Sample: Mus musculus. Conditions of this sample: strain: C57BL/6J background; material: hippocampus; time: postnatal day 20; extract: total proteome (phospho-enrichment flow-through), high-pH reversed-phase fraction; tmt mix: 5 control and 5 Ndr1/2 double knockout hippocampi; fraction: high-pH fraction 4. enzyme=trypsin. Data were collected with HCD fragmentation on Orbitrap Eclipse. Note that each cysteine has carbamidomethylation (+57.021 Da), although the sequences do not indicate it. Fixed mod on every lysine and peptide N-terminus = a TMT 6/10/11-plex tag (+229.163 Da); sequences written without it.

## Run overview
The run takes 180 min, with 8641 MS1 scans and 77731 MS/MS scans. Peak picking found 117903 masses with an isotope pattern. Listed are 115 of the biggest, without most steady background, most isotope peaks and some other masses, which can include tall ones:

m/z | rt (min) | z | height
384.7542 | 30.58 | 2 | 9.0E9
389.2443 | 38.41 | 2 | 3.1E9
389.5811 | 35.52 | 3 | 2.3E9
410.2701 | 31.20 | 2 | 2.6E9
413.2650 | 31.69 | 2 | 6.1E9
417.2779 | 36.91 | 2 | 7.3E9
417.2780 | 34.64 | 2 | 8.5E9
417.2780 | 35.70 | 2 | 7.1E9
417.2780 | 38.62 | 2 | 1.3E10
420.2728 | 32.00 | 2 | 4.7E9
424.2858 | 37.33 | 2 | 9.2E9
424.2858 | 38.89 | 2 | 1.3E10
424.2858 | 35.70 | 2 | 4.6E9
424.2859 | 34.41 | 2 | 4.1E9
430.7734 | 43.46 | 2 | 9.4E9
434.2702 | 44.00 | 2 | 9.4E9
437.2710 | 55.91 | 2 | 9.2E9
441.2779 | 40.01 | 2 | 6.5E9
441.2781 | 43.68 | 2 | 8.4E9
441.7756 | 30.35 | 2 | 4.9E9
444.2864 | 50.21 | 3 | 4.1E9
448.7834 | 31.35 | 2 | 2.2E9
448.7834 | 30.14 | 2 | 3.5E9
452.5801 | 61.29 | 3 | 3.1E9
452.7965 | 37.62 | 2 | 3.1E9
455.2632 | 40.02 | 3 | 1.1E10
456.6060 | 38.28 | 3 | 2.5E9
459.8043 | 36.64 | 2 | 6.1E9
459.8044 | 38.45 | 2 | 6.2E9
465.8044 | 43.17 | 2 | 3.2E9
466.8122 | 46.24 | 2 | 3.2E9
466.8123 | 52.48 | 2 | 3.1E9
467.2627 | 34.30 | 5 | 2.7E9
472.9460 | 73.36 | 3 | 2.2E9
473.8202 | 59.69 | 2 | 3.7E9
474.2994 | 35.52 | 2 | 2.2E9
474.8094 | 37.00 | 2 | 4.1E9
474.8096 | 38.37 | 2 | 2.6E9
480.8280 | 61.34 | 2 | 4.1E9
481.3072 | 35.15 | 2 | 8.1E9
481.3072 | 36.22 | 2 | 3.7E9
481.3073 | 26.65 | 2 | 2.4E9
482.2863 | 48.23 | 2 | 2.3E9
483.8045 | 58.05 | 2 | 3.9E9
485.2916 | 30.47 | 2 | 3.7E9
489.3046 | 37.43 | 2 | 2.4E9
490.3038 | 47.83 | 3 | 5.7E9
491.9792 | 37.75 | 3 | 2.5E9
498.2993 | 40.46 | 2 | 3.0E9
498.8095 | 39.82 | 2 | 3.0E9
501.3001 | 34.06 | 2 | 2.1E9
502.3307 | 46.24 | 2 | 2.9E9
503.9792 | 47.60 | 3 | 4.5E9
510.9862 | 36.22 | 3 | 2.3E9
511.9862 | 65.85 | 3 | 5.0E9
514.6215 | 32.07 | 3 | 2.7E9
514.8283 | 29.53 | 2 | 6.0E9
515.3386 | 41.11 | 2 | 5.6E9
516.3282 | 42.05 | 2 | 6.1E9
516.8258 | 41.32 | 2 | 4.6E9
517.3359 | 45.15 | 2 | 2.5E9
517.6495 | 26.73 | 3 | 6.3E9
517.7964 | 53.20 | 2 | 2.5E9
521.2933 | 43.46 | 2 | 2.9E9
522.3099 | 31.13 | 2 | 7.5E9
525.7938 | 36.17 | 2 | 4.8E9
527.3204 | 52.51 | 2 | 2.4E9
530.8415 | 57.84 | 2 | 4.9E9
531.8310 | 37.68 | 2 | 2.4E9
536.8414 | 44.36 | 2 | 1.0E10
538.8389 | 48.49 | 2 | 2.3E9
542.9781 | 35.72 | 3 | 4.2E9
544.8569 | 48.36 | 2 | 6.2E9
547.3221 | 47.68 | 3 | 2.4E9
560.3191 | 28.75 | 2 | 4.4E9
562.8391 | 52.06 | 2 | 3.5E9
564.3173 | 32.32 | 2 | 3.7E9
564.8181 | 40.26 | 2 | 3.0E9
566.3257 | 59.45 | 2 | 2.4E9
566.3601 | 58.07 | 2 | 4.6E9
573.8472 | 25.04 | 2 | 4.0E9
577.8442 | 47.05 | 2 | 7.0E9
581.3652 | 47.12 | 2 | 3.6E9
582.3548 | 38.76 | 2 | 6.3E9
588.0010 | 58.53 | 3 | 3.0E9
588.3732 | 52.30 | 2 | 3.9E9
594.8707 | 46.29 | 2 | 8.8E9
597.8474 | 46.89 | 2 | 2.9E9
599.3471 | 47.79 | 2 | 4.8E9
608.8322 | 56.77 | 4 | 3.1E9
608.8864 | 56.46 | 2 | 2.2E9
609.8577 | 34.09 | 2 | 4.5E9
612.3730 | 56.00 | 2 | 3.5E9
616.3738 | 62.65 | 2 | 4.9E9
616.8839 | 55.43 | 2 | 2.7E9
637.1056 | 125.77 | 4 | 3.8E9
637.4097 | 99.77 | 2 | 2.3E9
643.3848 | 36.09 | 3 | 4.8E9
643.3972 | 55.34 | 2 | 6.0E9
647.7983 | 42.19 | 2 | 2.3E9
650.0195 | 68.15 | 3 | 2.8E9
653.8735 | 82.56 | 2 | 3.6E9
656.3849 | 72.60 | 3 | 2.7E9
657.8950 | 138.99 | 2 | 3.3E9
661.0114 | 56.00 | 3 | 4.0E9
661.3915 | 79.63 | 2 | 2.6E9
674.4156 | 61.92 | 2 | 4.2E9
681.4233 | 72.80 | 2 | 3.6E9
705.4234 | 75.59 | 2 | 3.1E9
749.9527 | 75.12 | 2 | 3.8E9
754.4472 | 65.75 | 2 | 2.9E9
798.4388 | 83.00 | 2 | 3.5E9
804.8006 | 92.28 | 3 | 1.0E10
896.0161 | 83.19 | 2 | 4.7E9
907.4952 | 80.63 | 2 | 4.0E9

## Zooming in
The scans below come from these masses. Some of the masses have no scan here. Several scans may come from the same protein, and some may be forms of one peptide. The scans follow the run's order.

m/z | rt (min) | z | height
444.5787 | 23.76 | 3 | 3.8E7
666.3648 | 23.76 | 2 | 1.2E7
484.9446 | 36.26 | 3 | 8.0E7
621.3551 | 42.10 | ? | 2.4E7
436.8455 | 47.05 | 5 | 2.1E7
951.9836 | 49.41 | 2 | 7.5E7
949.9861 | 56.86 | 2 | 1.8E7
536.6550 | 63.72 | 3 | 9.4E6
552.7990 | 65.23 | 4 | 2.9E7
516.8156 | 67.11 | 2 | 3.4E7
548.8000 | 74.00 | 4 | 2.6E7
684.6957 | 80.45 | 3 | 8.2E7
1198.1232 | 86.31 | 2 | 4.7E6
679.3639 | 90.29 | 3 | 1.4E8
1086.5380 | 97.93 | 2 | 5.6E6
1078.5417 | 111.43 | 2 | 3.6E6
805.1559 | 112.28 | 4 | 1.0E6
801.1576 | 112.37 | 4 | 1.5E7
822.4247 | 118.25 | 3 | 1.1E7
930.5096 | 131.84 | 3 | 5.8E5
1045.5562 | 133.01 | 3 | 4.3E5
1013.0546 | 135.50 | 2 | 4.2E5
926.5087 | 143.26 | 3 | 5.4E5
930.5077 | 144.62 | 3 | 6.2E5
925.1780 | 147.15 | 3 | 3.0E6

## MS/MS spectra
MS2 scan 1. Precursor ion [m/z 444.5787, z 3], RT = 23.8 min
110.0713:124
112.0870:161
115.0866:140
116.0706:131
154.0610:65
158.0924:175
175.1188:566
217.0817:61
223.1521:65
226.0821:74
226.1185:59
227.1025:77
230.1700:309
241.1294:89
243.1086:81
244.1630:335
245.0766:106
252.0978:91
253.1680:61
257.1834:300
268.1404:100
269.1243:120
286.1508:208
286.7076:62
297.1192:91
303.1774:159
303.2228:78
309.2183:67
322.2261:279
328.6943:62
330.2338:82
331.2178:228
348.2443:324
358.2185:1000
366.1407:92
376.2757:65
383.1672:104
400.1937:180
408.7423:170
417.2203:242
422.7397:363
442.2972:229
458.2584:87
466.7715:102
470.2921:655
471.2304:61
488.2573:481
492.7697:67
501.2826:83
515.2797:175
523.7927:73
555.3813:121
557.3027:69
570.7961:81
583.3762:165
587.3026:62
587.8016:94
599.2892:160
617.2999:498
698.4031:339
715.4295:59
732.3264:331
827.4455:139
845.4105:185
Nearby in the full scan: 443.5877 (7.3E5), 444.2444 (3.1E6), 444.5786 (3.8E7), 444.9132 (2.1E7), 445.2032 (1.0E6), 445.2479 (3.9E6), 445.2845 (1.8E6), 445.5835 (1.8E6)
Ranked matches:
* TRIDEANQR	0.99
Source protein: Synaptosomal-associated protein 25 (Snap25, P60879)
Fragment matches: b4^2 358.2185 | b2-NH3 470.2921 | y1 175.1188 | y5 617.2999 | y4 488.2573 | b5^2 422.7397 | b4-NH3 698.4031 | b2^2 244.1630 | y6 732.3264 | intact tag 230.1700 | y3 417.2203 | b1 331.2178 | y2-NH3 286.1508 | y7 845.4105 | y3-NH3 400.1937 | y1-NH3 158.0924 | b7^2 515.2797 | b3-NH3 583.3762 | imm(R-NH3) 112.0870 | y5-H2O 599.2892 | y2 303.1774 | b5-NH3 827.4455 | internal DE 245.0766 | b6^2 458.2584 | internal NQ 243.1086 | b8-NH3^2 570.7961 | a1 303.2228 | internal DE-CO 217.0817 | y4-NH3 471.2304 | b4 715.4295

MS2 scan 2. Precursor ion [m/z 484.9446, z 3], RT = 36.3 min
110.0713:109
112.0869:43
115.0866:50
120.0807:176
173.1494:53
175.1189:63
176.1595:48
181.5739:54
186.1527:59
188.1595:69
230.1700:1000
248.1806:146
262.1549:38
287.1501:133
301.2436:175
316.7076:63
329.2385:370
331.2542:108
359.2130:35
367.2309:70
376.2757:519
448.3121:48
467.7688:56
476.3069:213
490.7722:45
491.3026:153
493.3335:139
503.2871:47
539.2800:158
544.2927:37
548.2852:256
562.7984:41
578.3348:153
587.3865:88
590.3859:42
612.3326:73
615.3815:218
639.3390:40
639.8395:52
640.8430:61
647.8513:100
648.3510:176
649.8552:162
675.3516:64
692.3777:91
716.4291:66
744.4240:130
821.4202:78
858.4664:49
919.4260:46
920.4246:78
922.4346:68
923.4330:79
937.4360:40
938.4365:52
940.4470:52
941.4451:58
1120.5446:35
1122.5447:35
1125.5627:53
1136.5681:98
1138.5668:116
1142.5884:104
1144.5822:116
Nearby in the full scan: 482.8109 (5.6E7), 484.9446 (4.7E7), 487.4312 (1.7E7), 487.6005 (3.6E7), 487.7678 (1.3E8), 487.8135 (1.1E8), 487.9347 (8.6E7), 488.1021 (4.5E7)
Ranked matches:
* VFRENSDK	0.99
Source protein: WD repeat-containing protein 82 (Wdr82, Q8BFQ4)
Fragment matches: intact tag 230.1700 | y1 376.2757 | b1 329.2385 | b3-NH3 615.3815 | b2 476.3069 | imm(F) 120.0807 | a1 301.2436 | b7^2 539.2800 | y3 578.3348 | y2 491.3026 | b4-NH3 744.4240 | y4 692.3777 | y5 821.4202 | y4-NH3 675.3516 | b3^2 316.7076 | b5-NH3 858.4664 | a2 448.3121 | imm(R-NH3) 112.0869 | y7^2 562.7984

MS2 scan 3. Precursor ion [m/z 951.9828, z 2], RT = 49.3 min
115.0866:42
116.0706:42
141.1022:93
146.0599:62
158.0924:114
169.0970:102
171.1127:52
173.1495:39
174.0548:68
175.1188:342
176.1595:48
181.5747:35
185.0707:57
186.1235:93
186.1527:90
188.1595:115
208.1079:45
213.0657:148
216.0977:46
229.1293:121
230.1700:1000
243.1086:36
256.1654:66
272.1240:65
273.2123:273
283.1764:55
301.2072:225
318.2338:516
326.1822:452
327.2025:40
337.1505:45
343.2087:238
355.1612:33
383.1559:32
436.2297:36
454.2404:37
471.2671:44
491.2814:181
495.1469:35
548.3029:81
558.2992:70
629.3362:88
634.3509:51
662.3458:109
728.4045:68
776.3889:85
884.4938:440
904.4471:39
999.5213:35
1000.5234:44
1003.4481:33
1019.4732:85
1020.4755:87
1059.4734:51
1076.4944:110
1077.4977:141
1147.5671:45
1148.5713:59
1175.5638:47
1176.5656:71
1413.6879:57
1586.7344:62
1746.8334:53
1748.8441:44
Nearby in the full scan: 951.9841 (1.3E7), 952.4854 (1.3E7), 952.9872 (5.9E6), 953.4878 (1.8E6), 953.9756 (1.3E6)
Ranked matches:
* AW[Trp->Kynurenin]GNNQDGVVASQPAR	0.90
Source protein: Synaptosomal-associated protein 25 (Snap25, P60879)
Fragment matches: intact tag 230.1700 | y3-NH3 326.1822 | y9 884.4938 | y1 175.1188 | a1 273.2123 | y3 343.2087 | b1 301.2072 | b2 491.2814 | b8 iso1 1077.4977 | y2-NH3 229.1293 | y1-NH3 158.0924 | b8 1076.4944 | b4 662.3458 | internal PA 169.0970 | internal PA-CO 141.1022 | y6 629.3362 | b7 iso1 1020.4755 | b5 776.3889 | b7 1019.4732 | b3 548.3029 | y5 558.2992 | y7 728.4045 | internal GVV 256.1654 | internal DGV 272.1240 | a9 iso1 1148.5713 | internal VA 171.1127 | b8-NH3 1059.4734 | a4 634.3509 | b9 1175.5638 | internal SQ 216.0977 | a9 1147.5671 | y4 471.2671 | internal GVVA 327.2025 | b6 904.4471 | y4-NH3 454.2404 | internal NQ 243.1086 | y10 999.5213

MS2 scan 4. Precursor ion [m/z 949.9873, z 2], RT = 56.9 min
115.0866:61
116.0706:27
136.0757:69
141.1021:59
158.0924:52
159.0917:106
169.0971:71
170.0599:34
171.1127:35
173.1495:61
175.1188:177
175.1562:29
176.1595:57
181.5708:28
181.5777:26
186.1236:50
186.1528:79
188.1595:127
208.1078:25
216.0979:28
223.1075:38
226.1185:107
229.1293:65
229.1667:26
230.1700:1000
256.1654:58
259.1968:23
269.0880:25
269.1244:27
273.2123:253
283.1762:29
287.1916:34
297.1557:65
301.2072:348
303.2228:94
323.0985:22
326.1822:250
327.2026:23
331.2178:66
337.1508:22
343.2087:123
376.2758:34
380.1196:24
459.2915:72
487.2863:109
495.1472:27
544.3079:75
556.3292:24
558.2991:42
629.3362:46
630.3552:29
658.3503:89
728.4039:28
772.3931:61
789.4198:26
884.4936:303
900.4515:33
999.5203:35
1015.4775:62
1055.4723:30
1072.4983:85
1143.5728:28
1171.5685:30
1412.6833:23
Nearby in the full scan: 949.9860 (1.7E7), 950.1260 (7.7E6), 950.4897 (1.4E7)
Against scan 3, this peptide measures about 3.99 Da lighter. The peaks in common include scan 3's b1, y1, y3, y5, y6, y7, y9 and y10. Shifted by that mass: that scan's b2 to 487.2863, b3 to 544.3079, b4 to 658.3503, b5 to 772.3931, b6 to 900.4515.
Ranked matches:
* AWGNNQDGVVASQPAR	0.99
Source protein: Synaptosomal-associated protein 25 (Snap25, P60879)
Fragment matches: intact tag 230.1700 | b1 301.2072 | y9 884.4936 | a1 273.2123 | y3-NH3 326.1822 | y1 175.1188 | y3 343.2087 | b2 487.2863 | internal QP 226.1185 | imm(W) 159.0917 | b4 658.3503 | b8 1072.4983 | b3 544.3079 | a2 459.2915 | internal PA 169.0971 | y2-NH3 229.1293 | internal QPA 297.1557 | b7 1015.4775 | b5 772.3931 | internal PA-CO 141.1021 | internal GVV 256.1654 | y1-NH3 158.0924 | y6 629.3362 | y5 558.2991 | y10 999.5203 | internal VA 171.1127 | b6 900.4515 | b9 1171.5685 | b8-NH3 1055.4723 | a4 630.3552 | a9 1143.5728 | internal SQ 216.0979 | y7 728.4039 | y14 1412.6833 | internal GVVA 327.2026

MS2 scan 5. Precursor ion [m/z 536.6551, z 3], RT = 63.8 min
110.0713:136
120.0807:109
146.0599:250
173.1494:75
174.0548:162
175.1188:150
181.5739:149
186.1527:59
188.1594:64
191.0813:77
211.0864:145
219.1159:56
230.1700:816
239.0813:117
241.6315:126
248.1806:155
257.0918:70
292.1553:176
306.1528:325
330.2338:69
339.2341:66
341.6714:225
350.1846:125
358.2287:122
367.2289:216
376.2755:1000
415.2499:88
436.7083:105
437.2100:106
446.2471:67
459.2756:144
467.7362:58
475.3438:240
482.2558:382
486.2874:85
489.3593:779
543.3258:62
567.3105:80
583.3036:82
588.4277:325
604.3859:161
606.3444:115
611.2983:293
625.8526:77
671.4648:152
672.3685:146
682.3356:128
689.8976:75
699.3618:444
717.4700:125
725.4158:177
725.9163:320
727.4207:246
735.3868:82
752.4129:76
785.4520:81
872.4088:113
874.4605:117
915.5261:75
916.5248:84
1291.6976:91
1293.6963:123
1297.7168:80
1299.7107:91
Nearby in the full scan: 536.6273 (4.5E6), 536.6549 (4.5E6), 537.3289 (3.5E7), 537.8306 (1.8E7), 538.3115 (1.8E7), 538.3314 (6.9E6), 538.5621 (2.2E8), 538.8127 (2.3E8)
Ranked matches:
* QTFERLEVK	0.99
Source protein: Threonine--tRNA ligase 1, cytoplasmic (Tars1, Q9D0R2)
Fragment matches: y1 376.2755 | intact tag 230.1700 | y2 475.3438 | y3 604.3859 | b2 459.2756 | y4 717.4700 | b1 358.2287 | b5-NH3 874.4605 | b3 606.3444 | imm(F) 120.0807 | b4 735.3868 | b7^2 567.3105 | a1 330.2338 | b5^2 446.2471

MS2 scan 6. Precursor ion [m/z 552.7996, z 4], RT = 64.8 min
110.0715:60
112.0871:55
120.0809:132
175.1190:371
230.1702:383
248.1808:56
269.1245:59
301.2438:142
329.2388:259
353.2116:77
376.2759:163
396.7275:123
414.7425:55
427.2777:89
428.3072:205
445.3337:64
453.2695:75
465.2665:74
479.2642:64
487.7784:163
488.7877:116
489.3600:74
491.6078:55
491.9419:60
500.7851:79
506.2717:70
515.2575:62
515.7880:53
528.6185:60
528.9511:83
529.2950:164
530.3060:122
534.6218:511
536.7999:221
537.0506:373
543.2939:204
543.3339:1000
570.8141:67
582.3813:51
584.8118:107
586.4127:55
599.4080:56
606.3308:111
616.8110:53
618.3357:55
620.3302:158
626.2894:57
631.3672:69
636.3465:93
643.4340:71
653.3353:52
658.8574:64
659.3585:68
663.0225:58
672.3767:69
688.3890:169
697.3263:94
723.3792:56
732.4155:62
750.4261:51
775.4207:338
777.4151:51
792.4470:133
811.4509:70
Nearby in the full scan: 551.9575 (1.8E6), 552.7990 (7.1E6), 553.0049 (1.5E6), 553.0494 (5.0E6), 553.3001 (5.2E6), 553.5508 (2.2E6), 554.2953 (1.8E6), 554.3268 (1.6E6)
Ranked matches:
* VVDEREQM[Oxidation]AISGGFIRR	0.99
Source protein: Synaptosomal-associated protein 25 (Snap25, P60879)
Fragment matches: b3 543.3339 | intact tag 230.1702 | precursor-CH4SO^4 iso1 537.0506 | y1 175.1190 | y7-NH3 775.4207 | b1 329.2388 | precursor-CH4SO^4 536.7999 | b2 428.3072 | b7^2 543.2939 | y6-NH3 688.3890 | a1 301.2438 | y7 792.4470 | imm(F) 120.0809 | y7^2 396.7275 | y9^2 488.7877 | y3-NH3 427.2777 | y6^2 353.2116 | y8^2 453.2695 | b5-NH3 811.4509 | y5-NH3 631.3672 | b4 672.3767 | b6^2 479.2642 | imm(R-NH3) 112.0871 | b5^2 414.7425 | b8^2 616.8110

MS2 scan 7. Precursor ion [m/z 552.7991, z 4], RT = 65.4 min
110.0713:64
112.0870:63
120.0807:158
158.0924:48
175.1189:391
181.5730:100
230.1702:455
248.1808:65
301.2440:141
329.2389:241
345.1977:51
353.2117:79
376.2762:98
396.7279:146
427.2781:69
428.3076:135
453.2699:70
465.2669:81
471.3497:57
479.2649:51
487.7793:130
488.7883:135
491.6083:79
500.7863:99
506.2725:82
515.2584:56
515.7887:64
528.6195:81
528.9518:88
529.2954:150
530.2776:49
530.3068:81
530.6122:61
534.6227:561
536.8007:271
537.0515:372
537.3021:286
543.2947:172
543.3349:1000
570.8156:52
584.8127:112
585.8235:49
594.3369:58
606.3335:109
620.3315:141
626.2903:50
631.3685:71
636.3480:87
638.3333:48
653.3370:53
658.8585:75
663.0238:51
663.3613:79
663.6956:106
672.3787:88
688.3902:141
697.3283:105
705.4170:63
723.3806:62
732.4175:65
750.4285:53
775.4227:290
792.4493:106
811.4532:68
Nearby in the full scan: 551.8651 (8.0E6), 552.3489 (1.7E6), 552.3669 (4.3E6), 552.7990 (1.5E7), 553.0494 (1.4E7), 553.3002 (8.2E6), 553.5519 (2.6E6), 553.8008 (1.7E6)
The same precursor as scan 6. Shared peaks include scan 6's b6^2, b7^2, y1, y6^2, y7, y7^2, y8^2 and y9^2.
Ranked matches:
* VVDEREQM[Oxidation]AISGGFIRR	0.99
Source protein: Synaptosomal-associated protein 25 (Snap25, P60879)
Fragment matches: b3 543.3349 | intact tag 230.1702 | y1 175.1189 | precursor-CH4SO^4 iso1 537.0515 | y7-NH3 775.4227 | precursor-CH4SO^4 iso2 537.3021 | precursor-CH4SO^4 536.8007 | b1 329.2389 | b7^2 543.2947 | imm(F) 120.0807 | y7^2 396.7279 | a1 301.2440 | y6-NH3 688.3902 | b2 428.3076 | y9^2 488.7883 | y7 792.4493 | b4 672.3787 | y6^2 353.2117 | y5-NH3 631.3685 | y8^2 453.2699 | y3-NH3 427.2781 | b5-NH3 811.4532 | imm(R-NH3) 112.0870 | y6 705.4170 | b6^2 479.2649 | y1-NH3 158.0924

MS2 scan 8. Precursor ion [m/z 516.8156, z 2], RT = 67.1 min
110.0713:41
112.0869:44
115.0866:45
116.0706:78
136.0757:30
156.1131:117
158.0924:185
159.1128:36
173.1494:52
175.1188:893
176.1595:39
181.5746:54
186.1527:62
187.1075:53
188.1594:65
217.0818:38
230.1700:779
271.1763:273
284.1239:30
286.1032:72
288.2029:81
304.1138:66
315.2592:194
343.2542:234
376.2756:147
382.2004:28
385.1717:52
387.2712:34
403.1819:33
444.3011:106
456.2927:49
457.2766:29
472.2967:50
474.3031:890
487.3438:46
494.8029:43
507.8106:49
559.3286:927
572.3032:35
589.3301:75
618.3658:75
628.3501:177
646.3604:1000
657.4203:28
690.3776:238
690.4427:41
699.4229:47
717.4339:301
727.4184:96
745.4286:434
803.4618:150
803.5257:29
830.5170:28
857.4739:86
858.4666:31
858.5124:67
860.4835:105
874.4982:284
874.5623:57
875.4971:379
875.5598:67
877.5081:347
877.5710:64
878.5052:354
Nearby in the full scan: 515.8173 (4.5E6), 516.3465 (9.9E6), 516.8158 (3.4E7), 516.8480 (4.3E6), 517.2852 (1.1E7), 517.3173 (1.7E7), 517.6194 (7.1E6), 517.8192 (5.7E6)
Ranked matches:
* LTDSVLR	0.99
Source protein: WD repeat-containing protein 82 (Wdr82, Q8BFQ4)
Fragment matches: b4 646.3604 | b3 559.3286 | y1 175.1188 | y4 474.3031 | intact tag 230.1700 | b5 745.4286 | a5 717.4339 | y2-NH3 271.1763 | y6 690.3776 | b1 343.2542 | a1 315.2592 | y1-NH3 158.0924 | b4-H2O 628.3501 | b2 444.3011 | b5-H2O 727.4184 | y2 288.2029 | a4 618.3658 | y5 589.3301 | internal TDS-H2O 286.1032 | b6 858.5124 | internal TDS 304.1138 | internal SV 187.1075 | y4-H2O 456.2927 | precursor-H2O^2 507.8106 | imm(R-NH3) 112.0869 | internal TD 217.0818 | internal SV-CO 159.1128 | y5-NH3 572.3032 | y3 387.2712 | internal TDSV 403.1819 | y4-NH3 457.2766 | a6 830.5170

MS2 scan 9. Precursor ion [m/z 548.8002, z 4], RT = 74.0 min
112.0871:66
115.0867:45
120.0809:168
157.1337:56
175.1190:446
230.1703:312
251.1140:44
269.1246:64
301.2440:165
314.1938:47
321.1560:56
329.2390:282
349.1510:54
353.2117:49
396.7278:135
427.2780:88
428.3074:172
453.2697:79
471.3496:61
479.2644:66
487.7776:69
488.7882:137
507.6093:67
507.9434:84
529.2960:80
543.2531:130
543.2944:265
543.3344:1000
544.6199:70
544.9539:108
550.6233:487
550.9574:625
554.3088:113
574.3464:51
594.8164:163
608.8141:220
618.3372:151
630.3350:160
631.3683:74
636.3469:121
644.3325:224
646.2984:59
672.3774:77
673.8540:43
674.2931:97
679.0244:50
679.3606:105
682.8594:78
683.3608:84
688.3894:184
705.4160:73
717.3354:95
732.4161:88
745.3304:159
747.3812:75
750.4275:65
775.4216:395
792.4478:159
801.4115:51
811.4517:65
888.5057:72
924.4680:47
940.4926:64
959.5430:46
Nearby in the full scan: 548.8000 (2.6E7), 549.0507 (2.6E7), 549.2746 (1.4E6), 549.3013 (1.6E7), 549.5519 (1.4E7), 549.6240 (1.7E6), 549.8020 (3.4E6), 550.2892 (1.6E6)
Against scan 7, the neutral mass is about 16.00 Da lighter. Recurring here: scan 7's b7^2, y1, y6, y6^2, y7, y7^2, y8^2 and y9^2.
Ranked matches:
* VVDEREQMAISGGFIRR	0.99
Source protein: Synaptosomal-associated protein 25 (Snap25, P60879)
Fragment matches: b3 543.3344 | y14^3 iso1 550.9574 | y14^3 550.6233 | y1 175.1190 | y7-NH3 775.4216 | intact tag 230.1703 | b1 329.2390 | b7^2 543.2944 | b9^2 644.3325 | b8^2 608.8141 | y6-NH3 688.3894 | b2 428.3074 | imm(F) 120.0809 | a1 301.2440 | y7 792.4478 | y11^2 618.3372 | y9^2 488.7882 | y7^2 396.7278 | internal EREQ 543.2531 | y10^2 554.3088 | y3-NH3 427.2780 | y13^3 iso1 507.9434 | y12^2 iso1 683.3608 | y8^2 453.2697 | y12^2 682.8594 | b4 672.3774 | y5-NH3 631.3683 | y6 705.4160 | y8-NH3 888.5057 | y13^3 507.6093 | b6^2 479.2644 | imm(R-NH3) 112.0871 | b5-NH3 811.4517 | b6-NH3 940.4926 | internal SGGF 349.1510 | b13^2 801.4115 | y4-NH3 574.3464 | y6^2 353.2117 | y2-NH3 314.1938 | y9-NH3 959.5430 | y12-H2O^2 673.8540

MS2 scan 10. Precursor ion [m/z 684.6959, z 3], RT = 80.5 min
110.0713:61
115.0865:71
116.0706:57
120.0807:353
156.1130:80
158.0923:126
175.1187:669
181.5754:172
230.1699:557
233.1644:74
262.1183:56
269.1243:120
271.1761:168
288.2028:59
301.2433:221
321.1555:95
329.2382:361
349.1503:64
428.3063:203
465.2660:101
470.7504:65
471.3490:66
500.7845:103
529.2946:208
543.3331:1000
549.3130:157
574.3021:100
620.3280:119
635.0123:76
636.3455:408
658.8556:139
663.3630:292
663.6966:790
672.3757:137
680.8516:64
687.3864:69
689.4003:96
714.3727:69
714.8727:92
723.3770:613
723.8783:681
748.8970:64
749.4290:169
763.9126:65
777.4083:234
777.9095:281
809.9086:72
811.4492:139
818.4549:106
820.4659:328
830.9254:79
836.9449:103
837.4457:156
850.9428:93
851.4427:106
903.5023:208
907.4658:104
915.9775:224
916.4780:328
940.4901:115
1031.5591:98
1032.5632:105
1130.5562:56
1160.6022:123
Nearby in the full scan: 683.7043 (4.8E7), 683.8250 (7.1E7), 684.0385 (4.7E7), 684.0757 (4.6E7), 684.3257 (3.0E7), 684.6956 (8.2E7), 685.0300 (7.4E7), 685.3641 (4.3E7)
Relative to scan 7, the neutral mass is about 156.10 Da lighter. Recurring here: that scan's b1, b2, b3, b4 and y1. Moved by the same mass: scan 7's y6 to 549.3130 (y5 here), y7 to 636.3455 (y6 here).
Ranked matches:
* VVDEREQM[Oxidation]AISGGFIR	0.99
Source protein: Synaptosomal-associated protein 25 (Snap25, P60879)
Fragment matches: b3 543.3331 | y1 175.1187 | intact tag 230.1699 | y6 636.3455 | b1 329.2382 | imm(F) 120.0807 | y8 820.4659 | precursor-CH4SO^3 663.3630 | a1 301.2433 | y9-CH4SO 903.5023 | b2 428.3063 | y7 749.4290 | y2-NH3 271.1761 | y5 549.3130 | b5-NH3 811.4492 | b4 672.3757 | y1-NH3 158.0923 | y11-CH4SO 1160.6022 | b6-NH3 940.4901 | y10-CH4SO iso1 1032.5632 | y10-CH4SO 1031.5591 | b6-NH3^2 470.7504 | internal SGGF 349.1503 | y2 288.2028 | internal GGF 262.1183

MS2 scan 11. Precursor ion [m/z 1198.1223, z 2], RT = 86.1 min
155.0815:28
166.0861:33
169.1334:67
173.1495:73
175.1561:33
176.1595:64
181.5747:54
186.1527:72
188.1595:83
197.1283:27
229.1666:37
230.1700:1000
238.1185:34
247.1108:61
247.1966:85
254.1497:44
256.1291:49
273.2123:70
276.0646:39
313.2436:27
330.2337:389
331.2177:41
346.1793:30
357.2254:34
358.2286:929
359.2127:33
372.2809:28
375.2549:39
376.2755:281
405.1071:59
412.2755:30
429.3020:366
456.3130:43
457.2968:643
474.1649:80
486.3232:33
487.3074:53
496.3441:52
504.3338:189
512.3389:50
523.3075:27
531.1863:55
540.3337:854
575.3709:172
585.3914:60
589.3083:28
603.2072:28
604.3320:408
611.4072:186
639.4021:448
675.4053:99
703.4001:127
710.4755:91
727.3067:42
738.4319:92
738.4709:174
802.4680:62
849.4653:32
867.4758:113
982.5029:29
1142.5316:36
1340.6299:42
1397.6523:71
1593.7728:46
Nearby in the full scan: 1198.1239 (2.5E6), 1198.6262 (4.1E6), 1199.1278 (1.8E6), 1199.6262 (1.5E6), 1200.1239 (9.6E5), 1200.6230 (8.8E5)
Ranked matches:
* QVM[Oxidation]VVPVGPTCDEYAQK	0.99
Source protein: Threonine--tRNA ligase 1, cytoplasmic (Tars1, Q9D0R2)
Fragment matches: intact tag 230.1700 | b1 358.2286 | b3-CH4SO 540.3337 | b2 457.2968 | b4-CH4SO 639.4021 | b3 604.3320 | a1 330.2337 | a2 429.3020 | y1 376.2755 | y2 504.3338 | b5-CH4SO 738.4709 | y3 575.3709 | b4 703.4001 | y5 867.4758 | a4 675.4053 | y4 738.4319 | internal PTCD 474.1649 | y10 1397.6523 | internal VP-CO 169.1334 | b5 802.4680 | internal VM[Oxidation] 247.1108 | internal CDE 405.1071 | y2-NH3 487.3074 | internal GPT 256.1291 | y12 1593.7728 | internal PVG 254.1497 | y9 1340.6299 | internal CD 276.0646 | y7 1142.5316 | internal GPT-H2O 238.1185 | y2-H2O 486.3232 | y5-H2O 849.4653 | internal VM[Oxidation]V 346.1793 | y6 982.5029 | internal GP 155.0815 | internal PTCDE 603.2072 | internal VP 197.1283

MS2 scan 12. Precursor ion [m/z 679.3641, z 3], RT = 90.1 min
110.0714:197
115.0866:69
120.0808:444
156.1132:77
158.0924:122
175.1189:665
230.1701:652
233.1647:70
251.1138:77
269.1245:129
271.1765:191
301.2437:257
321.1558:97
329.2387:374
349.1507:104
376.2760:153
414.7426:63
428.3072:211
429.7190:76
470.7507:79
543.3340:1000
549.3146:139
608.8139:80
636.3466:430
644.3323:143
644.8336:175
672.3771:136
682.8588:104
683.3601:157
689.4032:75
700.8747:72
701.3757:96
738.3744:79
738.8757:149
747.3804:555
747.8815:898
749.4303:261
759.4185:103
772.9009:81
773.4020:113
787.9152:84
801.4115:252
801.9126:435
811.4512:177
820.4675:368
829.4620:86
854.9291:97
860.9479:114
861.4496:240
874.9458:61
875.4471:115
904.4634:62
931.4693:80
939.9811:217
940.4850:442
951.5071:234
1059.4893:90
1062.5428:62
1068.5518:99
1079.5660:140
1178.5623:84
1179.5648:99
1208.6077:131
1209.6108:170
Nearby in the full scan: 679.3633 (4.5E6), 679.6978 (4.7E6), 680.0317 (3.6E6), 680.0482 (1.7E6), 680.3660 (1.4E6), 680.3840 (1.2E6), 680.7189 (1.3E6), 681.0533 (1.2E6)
Relative to scan 10, this peptide measures about 16.00 Da lighter. The peaks in common include scan 10's b2, b3, b4, y1, y5, y6, y7 and y8.
Ranked matches:
* VVDEREQMAISGGFIR	0.99
Source protein: Synaptosomal-associated protein 25 (Snap25, P60879)
Fragment matches: b3 543.3340 | y13^2 iso1 747.8815 | y1 175.1189 | intact tag 230.1701 | y13^2 747.3804 | imm(F) 120.0808 | b6-NH3 940.4850 | b13^2 iso1 801.9126 | y6 636.3466 | b1 329.2387 | y8 820.4675 | y7 749.4303 | a1 301.2437 | b13^2 801.4115 | y9 951.5071 | b2 428.3072 | y2-NH3 271.1765 | b5-NH3 811.4512 | b9^2 iso1 644.8336 | y11 iso1 1209.6108 | y12^2 iso1 683.3601 | b9^2 644.3323 | y10 1079.5660 | y5 549.3146 | b4 672.3771 | y11 1208.6077 | y1-NH3 158.0924 | b14^2 iso1 875.4471 | b12^2 iso1 773.4020 | internal SGGF 349.1507 | y12^2 682.8588 | b7-NH3 1068.5518 | b10^2 iso1 701.3757 | b12^2 772.9009 | b8^2 608.8139 | y13-H2O^2 738.3744 | b6-NH3^2 470.7507 | b10^2 700.8747 | b5^2 414.7426 | y10-NH3 1062.5428 | b14^2 874.9458

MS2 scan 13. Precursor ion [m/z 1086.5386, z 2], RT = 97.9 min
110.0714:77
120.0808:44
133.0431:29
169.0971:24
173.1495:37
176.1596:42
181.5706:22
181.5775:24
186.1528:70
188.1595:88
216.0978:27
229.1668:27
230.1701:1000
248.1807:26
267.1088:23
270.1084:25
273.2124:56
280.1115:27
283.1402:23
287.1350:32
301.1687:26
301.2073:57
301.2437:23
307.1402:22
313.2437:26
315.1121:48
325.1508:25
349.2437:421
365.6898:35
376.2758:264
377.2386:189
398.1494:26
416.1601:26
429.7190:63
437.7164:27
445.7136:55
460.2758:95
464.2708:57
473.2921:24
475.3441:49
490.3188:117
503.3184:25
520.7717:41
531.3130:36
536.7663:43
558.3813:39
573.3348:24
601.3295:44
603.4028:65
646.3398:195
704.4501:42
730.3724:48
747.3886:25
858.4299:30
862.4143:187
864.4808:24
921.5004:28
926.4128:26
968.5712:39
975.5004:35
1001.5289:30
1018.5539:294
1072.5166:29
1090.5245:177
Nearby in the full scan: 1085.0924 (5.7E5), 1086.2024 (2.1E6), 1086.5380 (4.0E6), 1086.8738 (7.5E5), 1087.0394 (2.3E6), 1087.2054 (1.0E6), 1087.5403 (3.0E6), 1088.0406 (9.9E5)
Ranked matches:
* FM[Oxidation]ADTDLDPGCTLNK	0.99
Source protein: Threonine--tRNA ligase 1, cytoplasmic (Tars1, Q9D0R2)
Fragment matches: intact tag 230.1701 | a1 349.2437 | y7 1018.5539 | y1 376.2758 | b4-CH4SO 646.3398 | b1 377.2386 | b6-CH4SO 862.4143 | b8-CH4SO 1090.5245 | y2 490.3188 | b2-CH4SO 460.2758 | y3 603.4028 | internal PGC 315.1121 | imm(F) 120.0808 | y4 704.4501 | b3-CH4SO 531.3130 | b7-CH4SO 975.5004 | y7-NH3 1001.5289 | imm(C(cam)) 133.0431 | y6 921.5004 | internal PGCT 416.1601 | b6 926.4128 | b5-CH4SO 747.3886 | internal DPG 270.1084 | y5 864.4808 | y2-NH3 473.2921

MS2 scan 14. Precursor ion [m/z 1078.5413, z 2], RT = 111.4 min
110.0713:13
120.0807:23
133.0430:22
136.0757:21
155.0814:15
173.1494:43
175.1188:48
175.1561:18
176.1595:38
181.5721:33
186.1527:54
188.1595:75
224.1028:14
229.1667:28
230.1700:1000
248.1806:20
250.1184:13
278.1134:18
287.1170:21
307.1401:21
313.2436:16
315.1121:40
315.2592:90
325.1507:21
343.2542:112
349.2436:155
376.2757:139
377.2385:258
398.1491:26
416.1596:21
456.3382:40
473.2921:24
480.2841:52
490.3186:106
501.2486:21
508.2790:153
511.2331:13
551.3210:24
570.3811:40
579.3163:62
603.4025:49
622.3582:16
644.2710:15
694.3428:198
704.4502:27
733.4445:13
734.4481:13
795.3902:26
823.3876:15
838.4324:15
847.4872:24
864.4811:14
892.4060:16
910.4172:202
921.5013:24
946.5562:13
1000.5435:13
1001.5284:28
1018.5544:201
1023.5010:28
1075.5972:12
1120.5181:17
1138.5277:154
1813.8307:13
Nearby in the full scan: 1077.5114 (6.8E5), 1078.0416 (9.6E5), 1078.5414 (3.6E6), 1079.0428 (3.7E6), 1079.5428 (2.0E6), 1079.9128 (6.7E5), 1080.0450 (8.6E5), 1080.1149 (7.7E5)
Relative to scan 13, this peptide measures about 15.99 Da lighter. Recurring here: that scan's b1, y1, y2, y3, y4, y5, y6 and y7. Moved by the same mass: that scan's b6 to 910.4172.
Ranked matches:
* FMADTDLDPGCTLNK	0.99
Source protein: Threonine--tRNA ligase 1, cytoplasmic (Tars1, Q9D0R2)
Fragment matches: intact tag 230.1700 | b1 377.2385 | b6 910.4172 | y7 1018.5544 | b4 694.3428 | a1 349.2436 | b8 1138.5277 | b2 508.2790 | y1 376.2757 | y2 490.3186 | b3 579.3163 | a2 480.2841 | y3 603.4025 | internal PGC 315.1121 | b7 1023.5010 | y7-NH3 1001.5284 | y4 704.4502 | b5 795.3902 | a3 551.3210 | y6 921.5013 | y2-NH3 473.2921 | imm(F) 120.0807 | imm(C(cam)) 133.0430 | internal PGCT 416.1596 | b8-H2O 1120.5181 | b6-H2O 892.4060 | internal PG 155.0814 | y5 864.4811 | y7-H2O 1000.5435

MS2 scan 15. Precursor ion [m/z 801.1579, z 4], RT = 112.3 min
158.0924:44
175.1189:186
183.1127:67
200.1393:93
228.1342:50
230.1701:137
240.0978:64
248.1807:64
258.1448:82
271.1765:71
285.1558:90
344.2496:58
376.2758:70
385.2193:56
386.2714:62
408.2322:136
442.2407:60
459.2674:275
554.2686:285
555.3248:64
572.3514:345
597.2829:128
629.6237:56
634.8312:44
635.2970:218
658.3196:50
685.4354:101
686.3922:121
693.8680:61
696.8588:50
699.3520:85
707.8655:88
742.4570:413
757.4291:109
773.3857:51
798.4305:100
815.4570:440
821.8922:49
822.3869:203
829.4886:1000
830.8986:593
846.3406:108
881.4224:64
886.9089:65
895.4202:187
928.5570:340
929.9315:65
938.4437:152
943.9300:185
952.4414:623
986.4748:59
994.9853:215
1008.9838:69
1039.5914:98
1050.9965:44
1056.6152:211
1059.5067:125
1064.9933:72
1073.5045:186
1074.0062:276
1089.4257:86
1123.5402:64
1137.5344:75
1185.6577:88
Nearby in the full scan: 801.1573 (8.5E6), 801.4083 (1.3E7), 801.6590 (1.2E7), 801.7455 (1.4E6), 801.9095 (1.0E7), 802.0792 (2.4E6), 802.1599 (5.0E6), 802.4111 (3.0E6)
Ranked matches:
* RVTNDARENEMDENLEQVSGIIGNLR	0.99
Source protein: Synaptosomal-associated protein 25 (Snap25, P60879)
Fragment matches: y8 829.4886 | b14^2 952.4414 | b12^2 830.8986 | b5 815.4570 | y7 742.4570 | y5 572.3514 | y9 928.5570 | b12^3 554.2686 | b16^2 iso1 1074.0062 | y4 459.2674 | b14^3 635.2970 | y10 1056.6152 | b12-NH3^2 822.3869 | b13^2 895.4202 | y1 175.1189 | b16^2 1073.5045 | b14-NH3^2 943.9300 | intact tag 230.1701 | b5^2 408.2322 | b13^3 597.2829 | y6 685.4354 | b5-NH3 798.4305 | y10-NH3 1039.5914 | internal NL-CO 200.1393 | internal IGN 285.1558 | y11 1185.6577 | b10^2 707.8655 | b10-NH3^2 699.3520 | internal SGI 258.1448 | b17^2 1137.5344 | b16-NH3^2 1064.9933 | y2-NH3 271.1765 | b15^2 1008.9838 | b13-NH3^2 886.9089 | y5-NH3 555.3248 | b1 386.2714 | y4-NH3 442.2407 | y3-NH3 385.2193 | b11^2 773.3857 | internal NL 228.1342 | b12-H2O^2 821.8922 | y1-NH3 158.0924 | b9-NH3^2 634.8312

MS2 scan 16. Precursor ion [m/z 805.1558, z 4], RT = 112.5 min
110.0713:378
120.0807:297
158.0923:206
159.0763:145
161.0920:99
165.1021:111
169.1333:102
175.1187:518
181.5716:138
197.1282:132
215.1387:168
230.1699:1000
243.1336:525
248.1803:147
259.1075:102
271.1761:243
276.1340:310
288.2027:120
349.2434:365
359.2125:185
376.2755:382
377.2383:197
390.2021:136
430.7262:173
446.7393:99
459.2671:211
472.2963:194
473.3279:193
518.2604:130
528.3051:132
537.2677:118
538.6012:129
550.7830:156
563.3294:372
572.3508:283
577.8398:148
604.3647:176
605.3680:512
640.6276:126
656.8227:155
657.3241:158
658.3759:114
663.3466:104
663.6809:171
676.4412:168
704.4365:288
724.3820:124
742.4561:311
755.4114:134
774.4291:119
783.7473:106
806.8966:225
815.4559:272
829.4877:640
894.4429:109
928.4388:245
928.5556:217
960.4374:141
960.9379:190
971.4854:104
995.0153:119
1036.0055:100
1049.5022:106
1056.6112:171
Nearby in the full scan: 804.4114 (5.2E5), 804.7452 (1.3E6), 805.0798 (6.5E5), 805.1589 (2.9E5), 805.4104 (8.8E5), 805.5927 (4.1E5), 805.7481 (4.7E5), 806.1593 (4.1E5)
Compared with scan 15, this peptide measures about 15.99 Da heavier. Recurring here: that scan's b5, y1, y4, y5, y7, y8, y9 and y10. Shifted by that mass, divided by the ion's charge: scan 15's b14^2 to 960.4374, b14^3 to 640.6276.
Ranked matches:
* RVTNDARENEM[Oxidation]DENLEQVSGIIGNLR	0.90
Source protein: Synaptosomal-associated protein 25 (Snap25, P60879)
Fragment matches: intact tag 230.1699 | y8 829.4877 | y1 175.1187 | y7 742.4561 | y5 572.3508 | b5 815.4559 | y2-NH3 271.1761 | y9 928.5556 | y4 459.2671 | y1-NH3 158.0923 | b14^2 iso1 960.9379 | y10 1056.6112 | b14^2 960.4374 | b14^3 640.6276 | y2 288.2027

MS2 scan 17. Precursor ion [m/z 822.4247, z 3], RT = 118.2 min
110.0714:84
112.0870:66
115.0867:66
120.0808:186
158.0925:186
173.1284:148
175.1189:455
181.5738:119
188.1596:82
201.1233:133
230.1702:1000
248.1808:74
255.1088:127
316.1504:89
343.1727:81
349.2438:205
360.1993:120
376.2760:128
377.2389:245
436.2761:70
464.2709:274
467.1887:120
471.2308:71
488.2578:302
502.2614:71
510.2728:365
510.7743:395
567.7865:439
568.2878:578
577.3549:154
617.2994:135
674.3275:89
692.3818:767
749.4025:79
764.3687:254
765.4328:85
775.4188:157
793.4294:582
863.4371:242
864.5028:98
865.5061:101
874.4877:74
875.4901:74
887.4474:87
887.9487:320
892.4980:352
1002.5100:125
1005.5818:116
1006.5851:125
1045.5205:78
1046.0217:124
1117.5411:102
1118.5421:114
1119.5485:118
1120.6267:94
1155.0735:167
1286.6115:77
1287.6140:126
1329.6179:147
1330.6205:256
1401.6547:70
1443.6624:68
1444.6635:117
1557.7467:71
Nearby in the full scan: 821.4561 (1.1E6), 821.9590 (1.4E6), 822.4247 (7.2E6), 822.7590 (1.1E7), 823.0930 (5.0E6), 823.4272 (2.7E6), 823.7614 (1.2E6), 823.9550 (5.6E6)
Ranked matches:
* FSLDTVINPDDRVFEQGGAR	0.99
Source protein: Iron-sulfur cluster assembly 2 homolog, mitochondrial (Isca2, Q9DCB8)
Fragment matches: intact tag 230.1702 | b4 692.3818 | b5 793.4294 | y10^2 iso1 568.2878 | y1 175.1189 | y10^2 567.7865 | y9^2 iso1 510.7743 | y9^2 510.2728 | b6 892.4980 | y5 488.2578 | b2 464.2709 | y7 764.3687 | b1 377.2389 | y8 863.4371 | a1 349.2438 | y1-NH3 158.0925 | imm(F) 120.0808 | b5-H2O 775.4188 | b3 577.3549 | internal SL-CO 173.1284 | y12-NH3 1329.6179 | y6 617.2994 | internal SL 201.1233 | y9-NH3 1002.5100 | b7 iso1 1006.5851 | y4 360.1993 | y10-NH3 iso2 1119.5485 | y13-NH3 iso1 1444.6635 | b7 1005.5818 | y10-NH3 iso1 1118.5421 | y10-NH3 1117.5411 | a6 iso1 865.5061 | a6 864.5028 | internal SLD 316.1504 | y16^2 887.4474 | a5 765.4328 | y4-NH3 343.1727 | b6-H2O iso1 875.4901 | b6-H2O 874.4877 | y5-NH3 471.2308 | a2 436.2761 | y13-NH3 1443.6624 | imm(R-NH3) 112.0870

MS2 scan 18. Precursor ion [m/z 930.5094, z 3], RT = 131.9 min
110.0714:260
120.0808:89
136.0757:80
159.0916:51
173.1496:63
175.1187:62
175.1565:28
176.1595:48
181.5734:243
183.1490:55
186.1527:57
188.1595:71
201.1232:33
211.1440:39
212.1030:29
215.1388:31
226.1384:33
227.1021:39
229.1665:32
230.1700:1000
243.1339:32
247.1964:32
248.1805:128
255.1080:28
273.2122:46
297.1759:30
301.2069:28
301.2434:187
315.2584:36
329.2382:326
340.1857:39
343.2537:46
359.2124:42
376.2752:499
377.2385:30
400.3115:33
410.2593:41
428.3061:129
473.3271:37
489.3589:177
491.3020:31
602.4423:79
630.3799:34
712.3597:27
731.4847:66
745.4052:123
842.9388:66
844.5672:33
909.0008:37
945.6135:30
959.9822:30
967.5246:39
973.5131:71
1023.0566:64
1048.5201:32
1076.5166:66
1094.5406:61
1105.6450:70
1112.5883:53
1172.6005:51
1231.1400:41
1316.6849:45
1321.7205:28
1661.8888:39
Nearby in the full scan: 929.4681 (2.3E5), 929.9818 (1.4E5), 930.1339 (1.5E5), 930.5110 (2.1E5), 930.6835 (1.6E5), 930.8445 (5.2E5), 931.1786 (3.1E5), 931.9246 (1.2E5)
Ranked matches:
* VVW[Oxidation]DLDRPLETDCTLELLK	0.90
Source protein: Threonine--tRNA ligase 1, cytoplasmic (Tars1, Q9D0R2)
Fragment matches: intact tag 230.1700 | y1 376.2752 | b1 329.2382 | a1 301.2434 | y2 489.3589 | b2 428.3061 | b4 745.4052 | y3 602.4423 | b6 973.5131 | y7 1105.6450 | y4 731.4847 | b12^2 842.9388 | y15^2 1023.0566 | b16^2 1094.5406 | internal PL-CO 183.1490 | b7-NH3 1112.5883 | y17-H2O^2 1172.6005 | imm(W) 159.0916 | y18^2 1231.1400 | internal PLE 340.1857 | internal PL 211.1440 | y13^2 909.0008 | b3 630.3799 | y5 844.5672 | a2 400.3115 | internal LE 243.1339 | internal TL 215.1388 | y6 945.6135 | y9 1321.7205

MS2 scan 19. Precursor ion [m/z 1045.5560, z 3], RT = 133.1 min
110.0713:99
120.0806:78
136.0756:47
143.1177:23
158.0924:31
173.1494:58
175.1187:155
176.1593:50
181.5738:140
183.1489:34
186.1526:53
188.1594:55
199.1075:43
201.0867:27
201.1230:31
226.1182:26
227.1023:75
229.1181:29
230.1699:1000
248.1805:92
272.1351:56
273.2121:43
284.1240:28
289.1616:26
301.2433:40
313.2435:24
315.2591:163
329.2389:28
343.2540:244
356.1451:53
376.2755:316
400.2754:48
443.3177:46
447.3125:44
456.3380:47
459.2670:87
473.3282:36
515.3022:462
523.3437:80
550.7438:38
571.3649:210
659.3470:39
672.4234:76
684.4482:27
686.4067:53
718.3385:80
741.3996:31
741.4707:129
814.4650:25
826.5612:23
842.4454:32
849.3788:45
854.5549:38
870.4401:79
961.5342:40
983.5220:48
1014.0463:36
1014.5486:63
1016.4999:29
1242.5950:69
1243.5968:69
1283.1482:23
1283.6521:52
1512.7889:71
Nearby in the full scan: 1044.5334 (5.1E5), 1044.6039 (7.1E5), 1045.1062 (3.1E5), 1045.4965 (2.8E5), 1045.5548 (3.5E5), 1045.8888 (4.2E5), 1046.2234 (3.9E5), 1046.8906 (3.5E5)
Ranked matches: unassigned

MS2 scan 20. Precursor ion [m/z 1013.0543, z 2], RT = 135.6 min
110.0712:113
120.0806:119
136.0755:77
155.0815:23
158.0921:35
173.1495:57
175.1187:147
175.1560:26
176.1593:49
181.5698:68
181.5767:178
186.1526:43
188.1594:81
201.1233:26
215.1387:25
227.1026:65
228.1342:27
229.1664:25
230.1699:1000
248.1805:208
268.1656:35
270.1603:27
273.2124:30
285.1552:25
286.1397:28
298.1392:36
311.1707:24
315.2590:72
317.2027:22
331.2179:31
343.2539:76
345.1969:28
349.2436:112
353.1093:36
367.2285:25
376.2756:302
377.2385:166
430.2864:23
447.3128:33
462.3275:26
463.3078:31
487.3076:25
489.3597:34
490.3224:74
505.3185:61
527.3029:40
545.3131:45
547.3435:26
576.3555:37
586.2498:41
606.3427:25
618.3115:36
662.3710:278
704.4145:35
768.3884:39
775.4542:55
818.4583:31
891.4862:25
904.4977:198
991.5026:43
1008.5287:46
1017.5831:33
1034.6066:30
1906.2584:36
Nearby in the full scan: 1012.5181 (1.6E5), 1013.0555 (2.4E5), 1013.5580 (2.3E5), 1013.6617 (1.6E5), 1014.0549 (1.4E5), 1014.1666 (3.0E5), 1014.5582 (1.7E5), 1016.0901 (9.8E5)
Ranked matches:
* FLGDIEIW[Trp->Kynurenin]NQAEK	0.90
Source protein: Threonine--tRNA ligase 1, cytoplasmic (Tars1, Q9D0R2)
Fragment matches: intact tag 230.1699 | y1 376.2756 | b4 662.3710 | b6 904.4977 | b1 377.2385 | imm(F) 120.0806 | a1 349.2436 | b2 490.3224 | y2 505.3185 | b5 775.4542 | y6 1008.5287 | y6-NH3 991.5026 | y3 576.3555 | y4 704.4145 | b7 1017.5831 | y5 818.4583 | internal LGD 286.1397 | a2 462.3275 | b3 547.3435 | y2-H2O 487.3076

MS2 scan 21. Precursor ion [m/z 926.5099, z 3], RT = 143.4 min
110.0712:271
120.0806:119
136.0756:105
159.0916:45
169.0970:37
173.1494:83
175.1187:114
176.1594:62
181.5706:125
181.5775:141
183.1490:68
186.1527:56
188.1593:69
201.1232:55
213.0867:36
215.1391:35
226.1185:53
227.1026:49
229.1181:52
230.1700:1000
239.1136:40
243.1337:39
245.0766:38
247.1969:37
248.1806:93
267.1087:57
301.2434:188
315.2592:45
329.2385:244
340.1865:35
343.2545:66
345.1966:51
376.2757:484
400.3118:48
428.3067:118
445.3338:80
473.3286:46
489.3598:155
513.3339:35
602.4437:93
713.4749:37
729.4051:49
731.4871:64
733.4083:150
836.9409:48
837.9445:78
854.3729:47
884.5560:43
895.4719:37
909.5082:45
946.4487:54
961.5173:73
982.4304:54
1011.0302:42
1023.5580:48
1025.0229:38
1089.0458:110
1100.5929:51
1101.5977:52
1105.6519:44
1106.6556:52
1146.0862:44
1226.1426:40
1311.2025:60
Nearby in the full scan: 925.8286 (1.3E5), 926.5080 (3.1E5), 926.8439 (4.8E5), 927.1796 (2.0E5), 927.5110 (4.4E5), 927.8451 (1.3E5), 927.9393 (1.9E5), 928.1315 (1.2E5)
Compared with scan 18, this peptide measures about 12.00 Da lighter. Recurring here: scan 18's b1, b2, y1, y2, y3, y4 and y7. Moved by the same mass, divided by the ion's charge: that scan's b4 to 733.4083, b6 to 961.5173, b12^2 to 836.9409.
Ranked matches:
* VVW[Trp->Kynurenin]DLDRPLETDCTLELLK	0.85
Source protein: Threonine--tRNA ligase 1, cytoplasmic (Tars1, Q9D0R2)
Fragment matches: intact tag 230.1700 | y1 376.2757 | b1 329.2385 | a1 301.2434 | y2 489.3598 | b4 733.4083 | b2 428.3067 | y3 602.4437 | b6 961.5173 | y4 731.4871 | b7-NH3 iso1 1101.5977 | y7 iso1 1106.6556 | b7-NH3 1100.5929 | a2 400.3118 | b12^2 836.9409 | imm(W) 159.0916 | y7 1105.6519 | y4-H2O 713.4749 | internal PLE 340.1865

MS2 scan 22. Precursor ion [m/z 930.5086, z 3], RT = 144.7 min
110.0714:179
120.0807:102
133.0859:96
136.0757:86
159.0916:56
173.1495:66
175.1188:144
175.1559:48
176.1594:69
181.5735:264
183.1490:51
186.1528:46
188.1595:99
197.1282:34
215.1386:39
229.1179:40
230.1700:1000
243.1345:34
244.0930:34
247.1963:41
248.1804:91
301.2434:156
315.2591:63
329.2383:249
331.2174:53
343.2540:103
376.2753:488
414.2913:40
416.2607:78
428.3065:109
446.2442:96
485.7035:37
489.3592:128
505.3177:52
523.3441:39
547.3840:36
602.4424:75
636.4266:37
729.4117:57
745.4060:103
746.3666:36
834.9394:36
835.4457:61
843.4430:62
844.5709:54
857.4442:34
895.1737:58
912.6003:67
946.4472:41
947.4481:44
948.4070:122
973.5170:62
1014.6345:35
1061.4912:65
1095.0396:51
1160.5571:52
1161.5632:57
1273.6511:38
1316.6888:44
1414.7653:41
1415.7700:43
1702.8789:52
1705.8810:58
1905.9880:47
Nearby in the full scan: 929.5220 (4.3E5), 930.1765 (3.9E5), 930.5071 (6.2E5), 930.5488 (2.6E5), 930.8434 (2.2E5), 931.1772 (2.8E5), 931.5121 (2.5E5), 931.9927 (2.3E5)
Ranked matches:
* VVW[Oxidation]DLDRPLETDCTLELLK	0.35
Source protein: Threonine--tRNA ligase 1, cytoplasmic (Tars1, Q9D0R2), if the peptide is right
Fragment matches: intact tag 230.1700 | y1 376.2753 | b1 329.2383 | a1 301.2434 | y2 489.3592 | b2 428.3065 | b4 745.4060 | y3 602.4424 | b6 973.5170 | imm(W) 159.0916 | y5 844.5709

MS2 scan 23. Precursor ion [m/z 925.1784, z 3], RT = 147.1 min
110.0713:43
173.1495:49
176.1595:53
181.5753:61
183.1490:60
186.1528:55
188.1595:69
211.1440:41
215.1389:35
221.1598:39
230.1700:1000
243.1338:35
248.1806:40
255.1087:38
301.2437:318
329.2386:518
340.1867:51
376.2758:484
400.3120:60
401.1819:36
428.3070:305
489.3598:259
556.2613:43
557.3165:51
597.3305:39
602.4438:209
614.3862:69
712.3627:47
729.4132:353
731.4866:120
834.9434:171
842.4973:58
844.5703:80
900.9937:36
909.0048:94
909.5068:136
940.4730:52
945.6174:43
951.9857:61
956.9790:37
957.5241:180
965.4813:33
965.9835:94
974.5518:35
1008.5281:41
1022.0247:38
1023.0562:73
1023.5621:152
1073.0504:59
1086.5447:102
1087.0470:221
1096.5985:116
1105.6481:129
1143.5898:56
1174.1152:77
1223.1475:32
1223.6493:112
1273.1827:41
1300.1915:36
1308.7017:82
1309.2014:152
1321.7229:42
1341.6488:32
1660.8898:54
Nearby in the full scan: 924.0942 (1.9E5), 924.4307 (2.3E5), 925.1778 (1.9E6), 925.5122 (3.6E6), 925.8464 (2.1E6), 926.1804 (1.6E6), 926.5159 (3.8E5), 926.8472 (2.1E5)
Relative to scan 21, this peptide measures about 3.99 Da lighter. Shared peaks include scan 21's b1, b2, y1, y2, y3, y4 and y7. Moved by the same mass, divided by the ion's charge: that scan's b4 to 729.4132, b6 to 957.5241, b12^2 to 834.9434.
Ranked matches:
* VVWDLDRPLETDCTLELLK	0.99
Source protein: Threonine--tRNA ligase 1, cytoplasmic (Tars1, Q9D0R2)
Fragment matches: intact tag 230.1700 | b1 329.2386 | y1 376.2758 | b4 729.4132 | a1 301.2437 | b2 428.3070 | y2 489.3598 | b16^2 iso1 1087.0470 | y3 602.4438 | b6 957.5241 | b12^2 834.9434 | y15^2 iso1 1023.5621 | y13^2 iso1 909.5068 | y7 1105.6481 | y4 731.4866 | b7-NH3 1096.5985 | b16^2 1086.5447 | y13^2 909.0048 | y5 844.5703 | y15^2 1023.0562 | b3 614.3862 | internal PL-CO 183.1490 | a2 400.3120 | b5 842.4973 | y12 1660.8898 | internal PLE 340.1867 | b7^2 557.3165 | internal PLETD 556.2613 | y6 945.6174 | y9 1321.7229 | internal PL 211.1440 | b8-NH3^2 597.3305 | b15^2 1022.0247 | internal VWD 401.1819 | internal LE 243.1338 | internal TL 215.1389 | b14^2 965.4813 | y18^2 1223.1475

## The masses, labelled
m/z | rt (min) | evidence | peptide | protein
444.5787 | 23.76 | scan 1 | TRIDEANQR | Snap25
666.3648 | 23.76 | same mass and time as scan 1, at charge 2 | TRIDEANQR | Snap25
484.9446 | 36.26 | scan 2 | VFRENSDK | Wdr82
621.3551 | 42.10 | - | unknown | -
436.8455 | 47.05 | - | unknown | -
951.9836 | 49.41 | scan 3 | AW[Trp->Kynurenin]GNNQDGVVASQPAR | Snap25
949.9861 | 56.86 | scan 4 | AWGNNQDGVVASQPAR | Snap25
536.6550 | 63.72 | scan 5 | QTFERLEVK | Tars1
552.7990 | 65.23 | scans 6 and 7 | VVDEREQM[Oxidation]AISGGFIRR | Snap25
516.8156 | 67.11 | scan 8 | LTDSVLR | Wdr82
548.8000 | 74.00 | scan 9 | VVDEREQMAISGGFIRR | Snap25
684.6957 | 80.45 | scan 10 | VVDEREQM[Oxidation]AISGGFIR | Snap25
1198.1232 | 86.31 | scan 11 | QVM[Oxidation]VVPVGPTCDEYAQK | Tars1
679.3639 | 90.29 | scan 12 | VVDEREQMAISGGFIR | Snap25
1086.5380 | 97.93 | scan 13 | FM[Oxidation]ADTDLDPGCTLNK | Tars1
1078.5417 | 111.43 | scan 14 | FMADTDLDPGCTLNK | Tars1
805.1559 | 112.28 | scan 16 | RVTNDARENEM[Oxidation]DENLEQVSGIIGNLR | Snap25
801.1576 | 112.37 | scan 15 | RVTNDARENEMDENLEQVSGIIGNLR | Snap25
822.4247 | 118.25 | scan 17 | FSLDTVINPDDRVFEQGGAR | Isca2
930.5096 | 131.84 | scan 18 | VVW[Oxidation]DLDRPLETDCTLELLK | Tars1
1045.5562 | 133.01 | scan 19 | unknown | -
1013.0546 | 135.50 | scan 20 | FLGDIEIW[Trp->Kynurenin]NQAEK | Tars1
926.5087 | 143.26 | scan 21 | VVW[Trp->Kynurenin]DLDRPLETDCTLELLK | Tars1
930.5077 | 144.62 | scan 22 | VVW[Oxidation]DLDRPLETDCTLELLK (only a guess) | Tars1, if the peptide is right
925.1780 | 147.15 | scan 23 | VVWDLDRPLETDCTLELLK | Tars1

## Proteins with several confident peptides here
- Scans 1, 3, 4, 6, 7, 9, 10, 12, 15 and 16: 5 peptides of Synaptosomal-associated protein 25 (Snap25, P60879). These scans cover residues 104-161 and 190-198 of its 206 residues.
- Scans 2 and 8: 2 peptides of WD repeat-containing protein 82 (Wdr82, Q8BFQ4). These scans cover residues 3-9 and 16-23 of its 313 residues.
- Scans 5, 11, 13, 14, 18, 20, 21 and 23: 5 peptides of Threonine--tRNA ligase 1, cytoplasmic (Tars1, Q9D0R2). These scans cover residues 124-142, 213-221, 504-516, 619-635 and 645-659 of its 722 residues. Scan 22 may belong here too.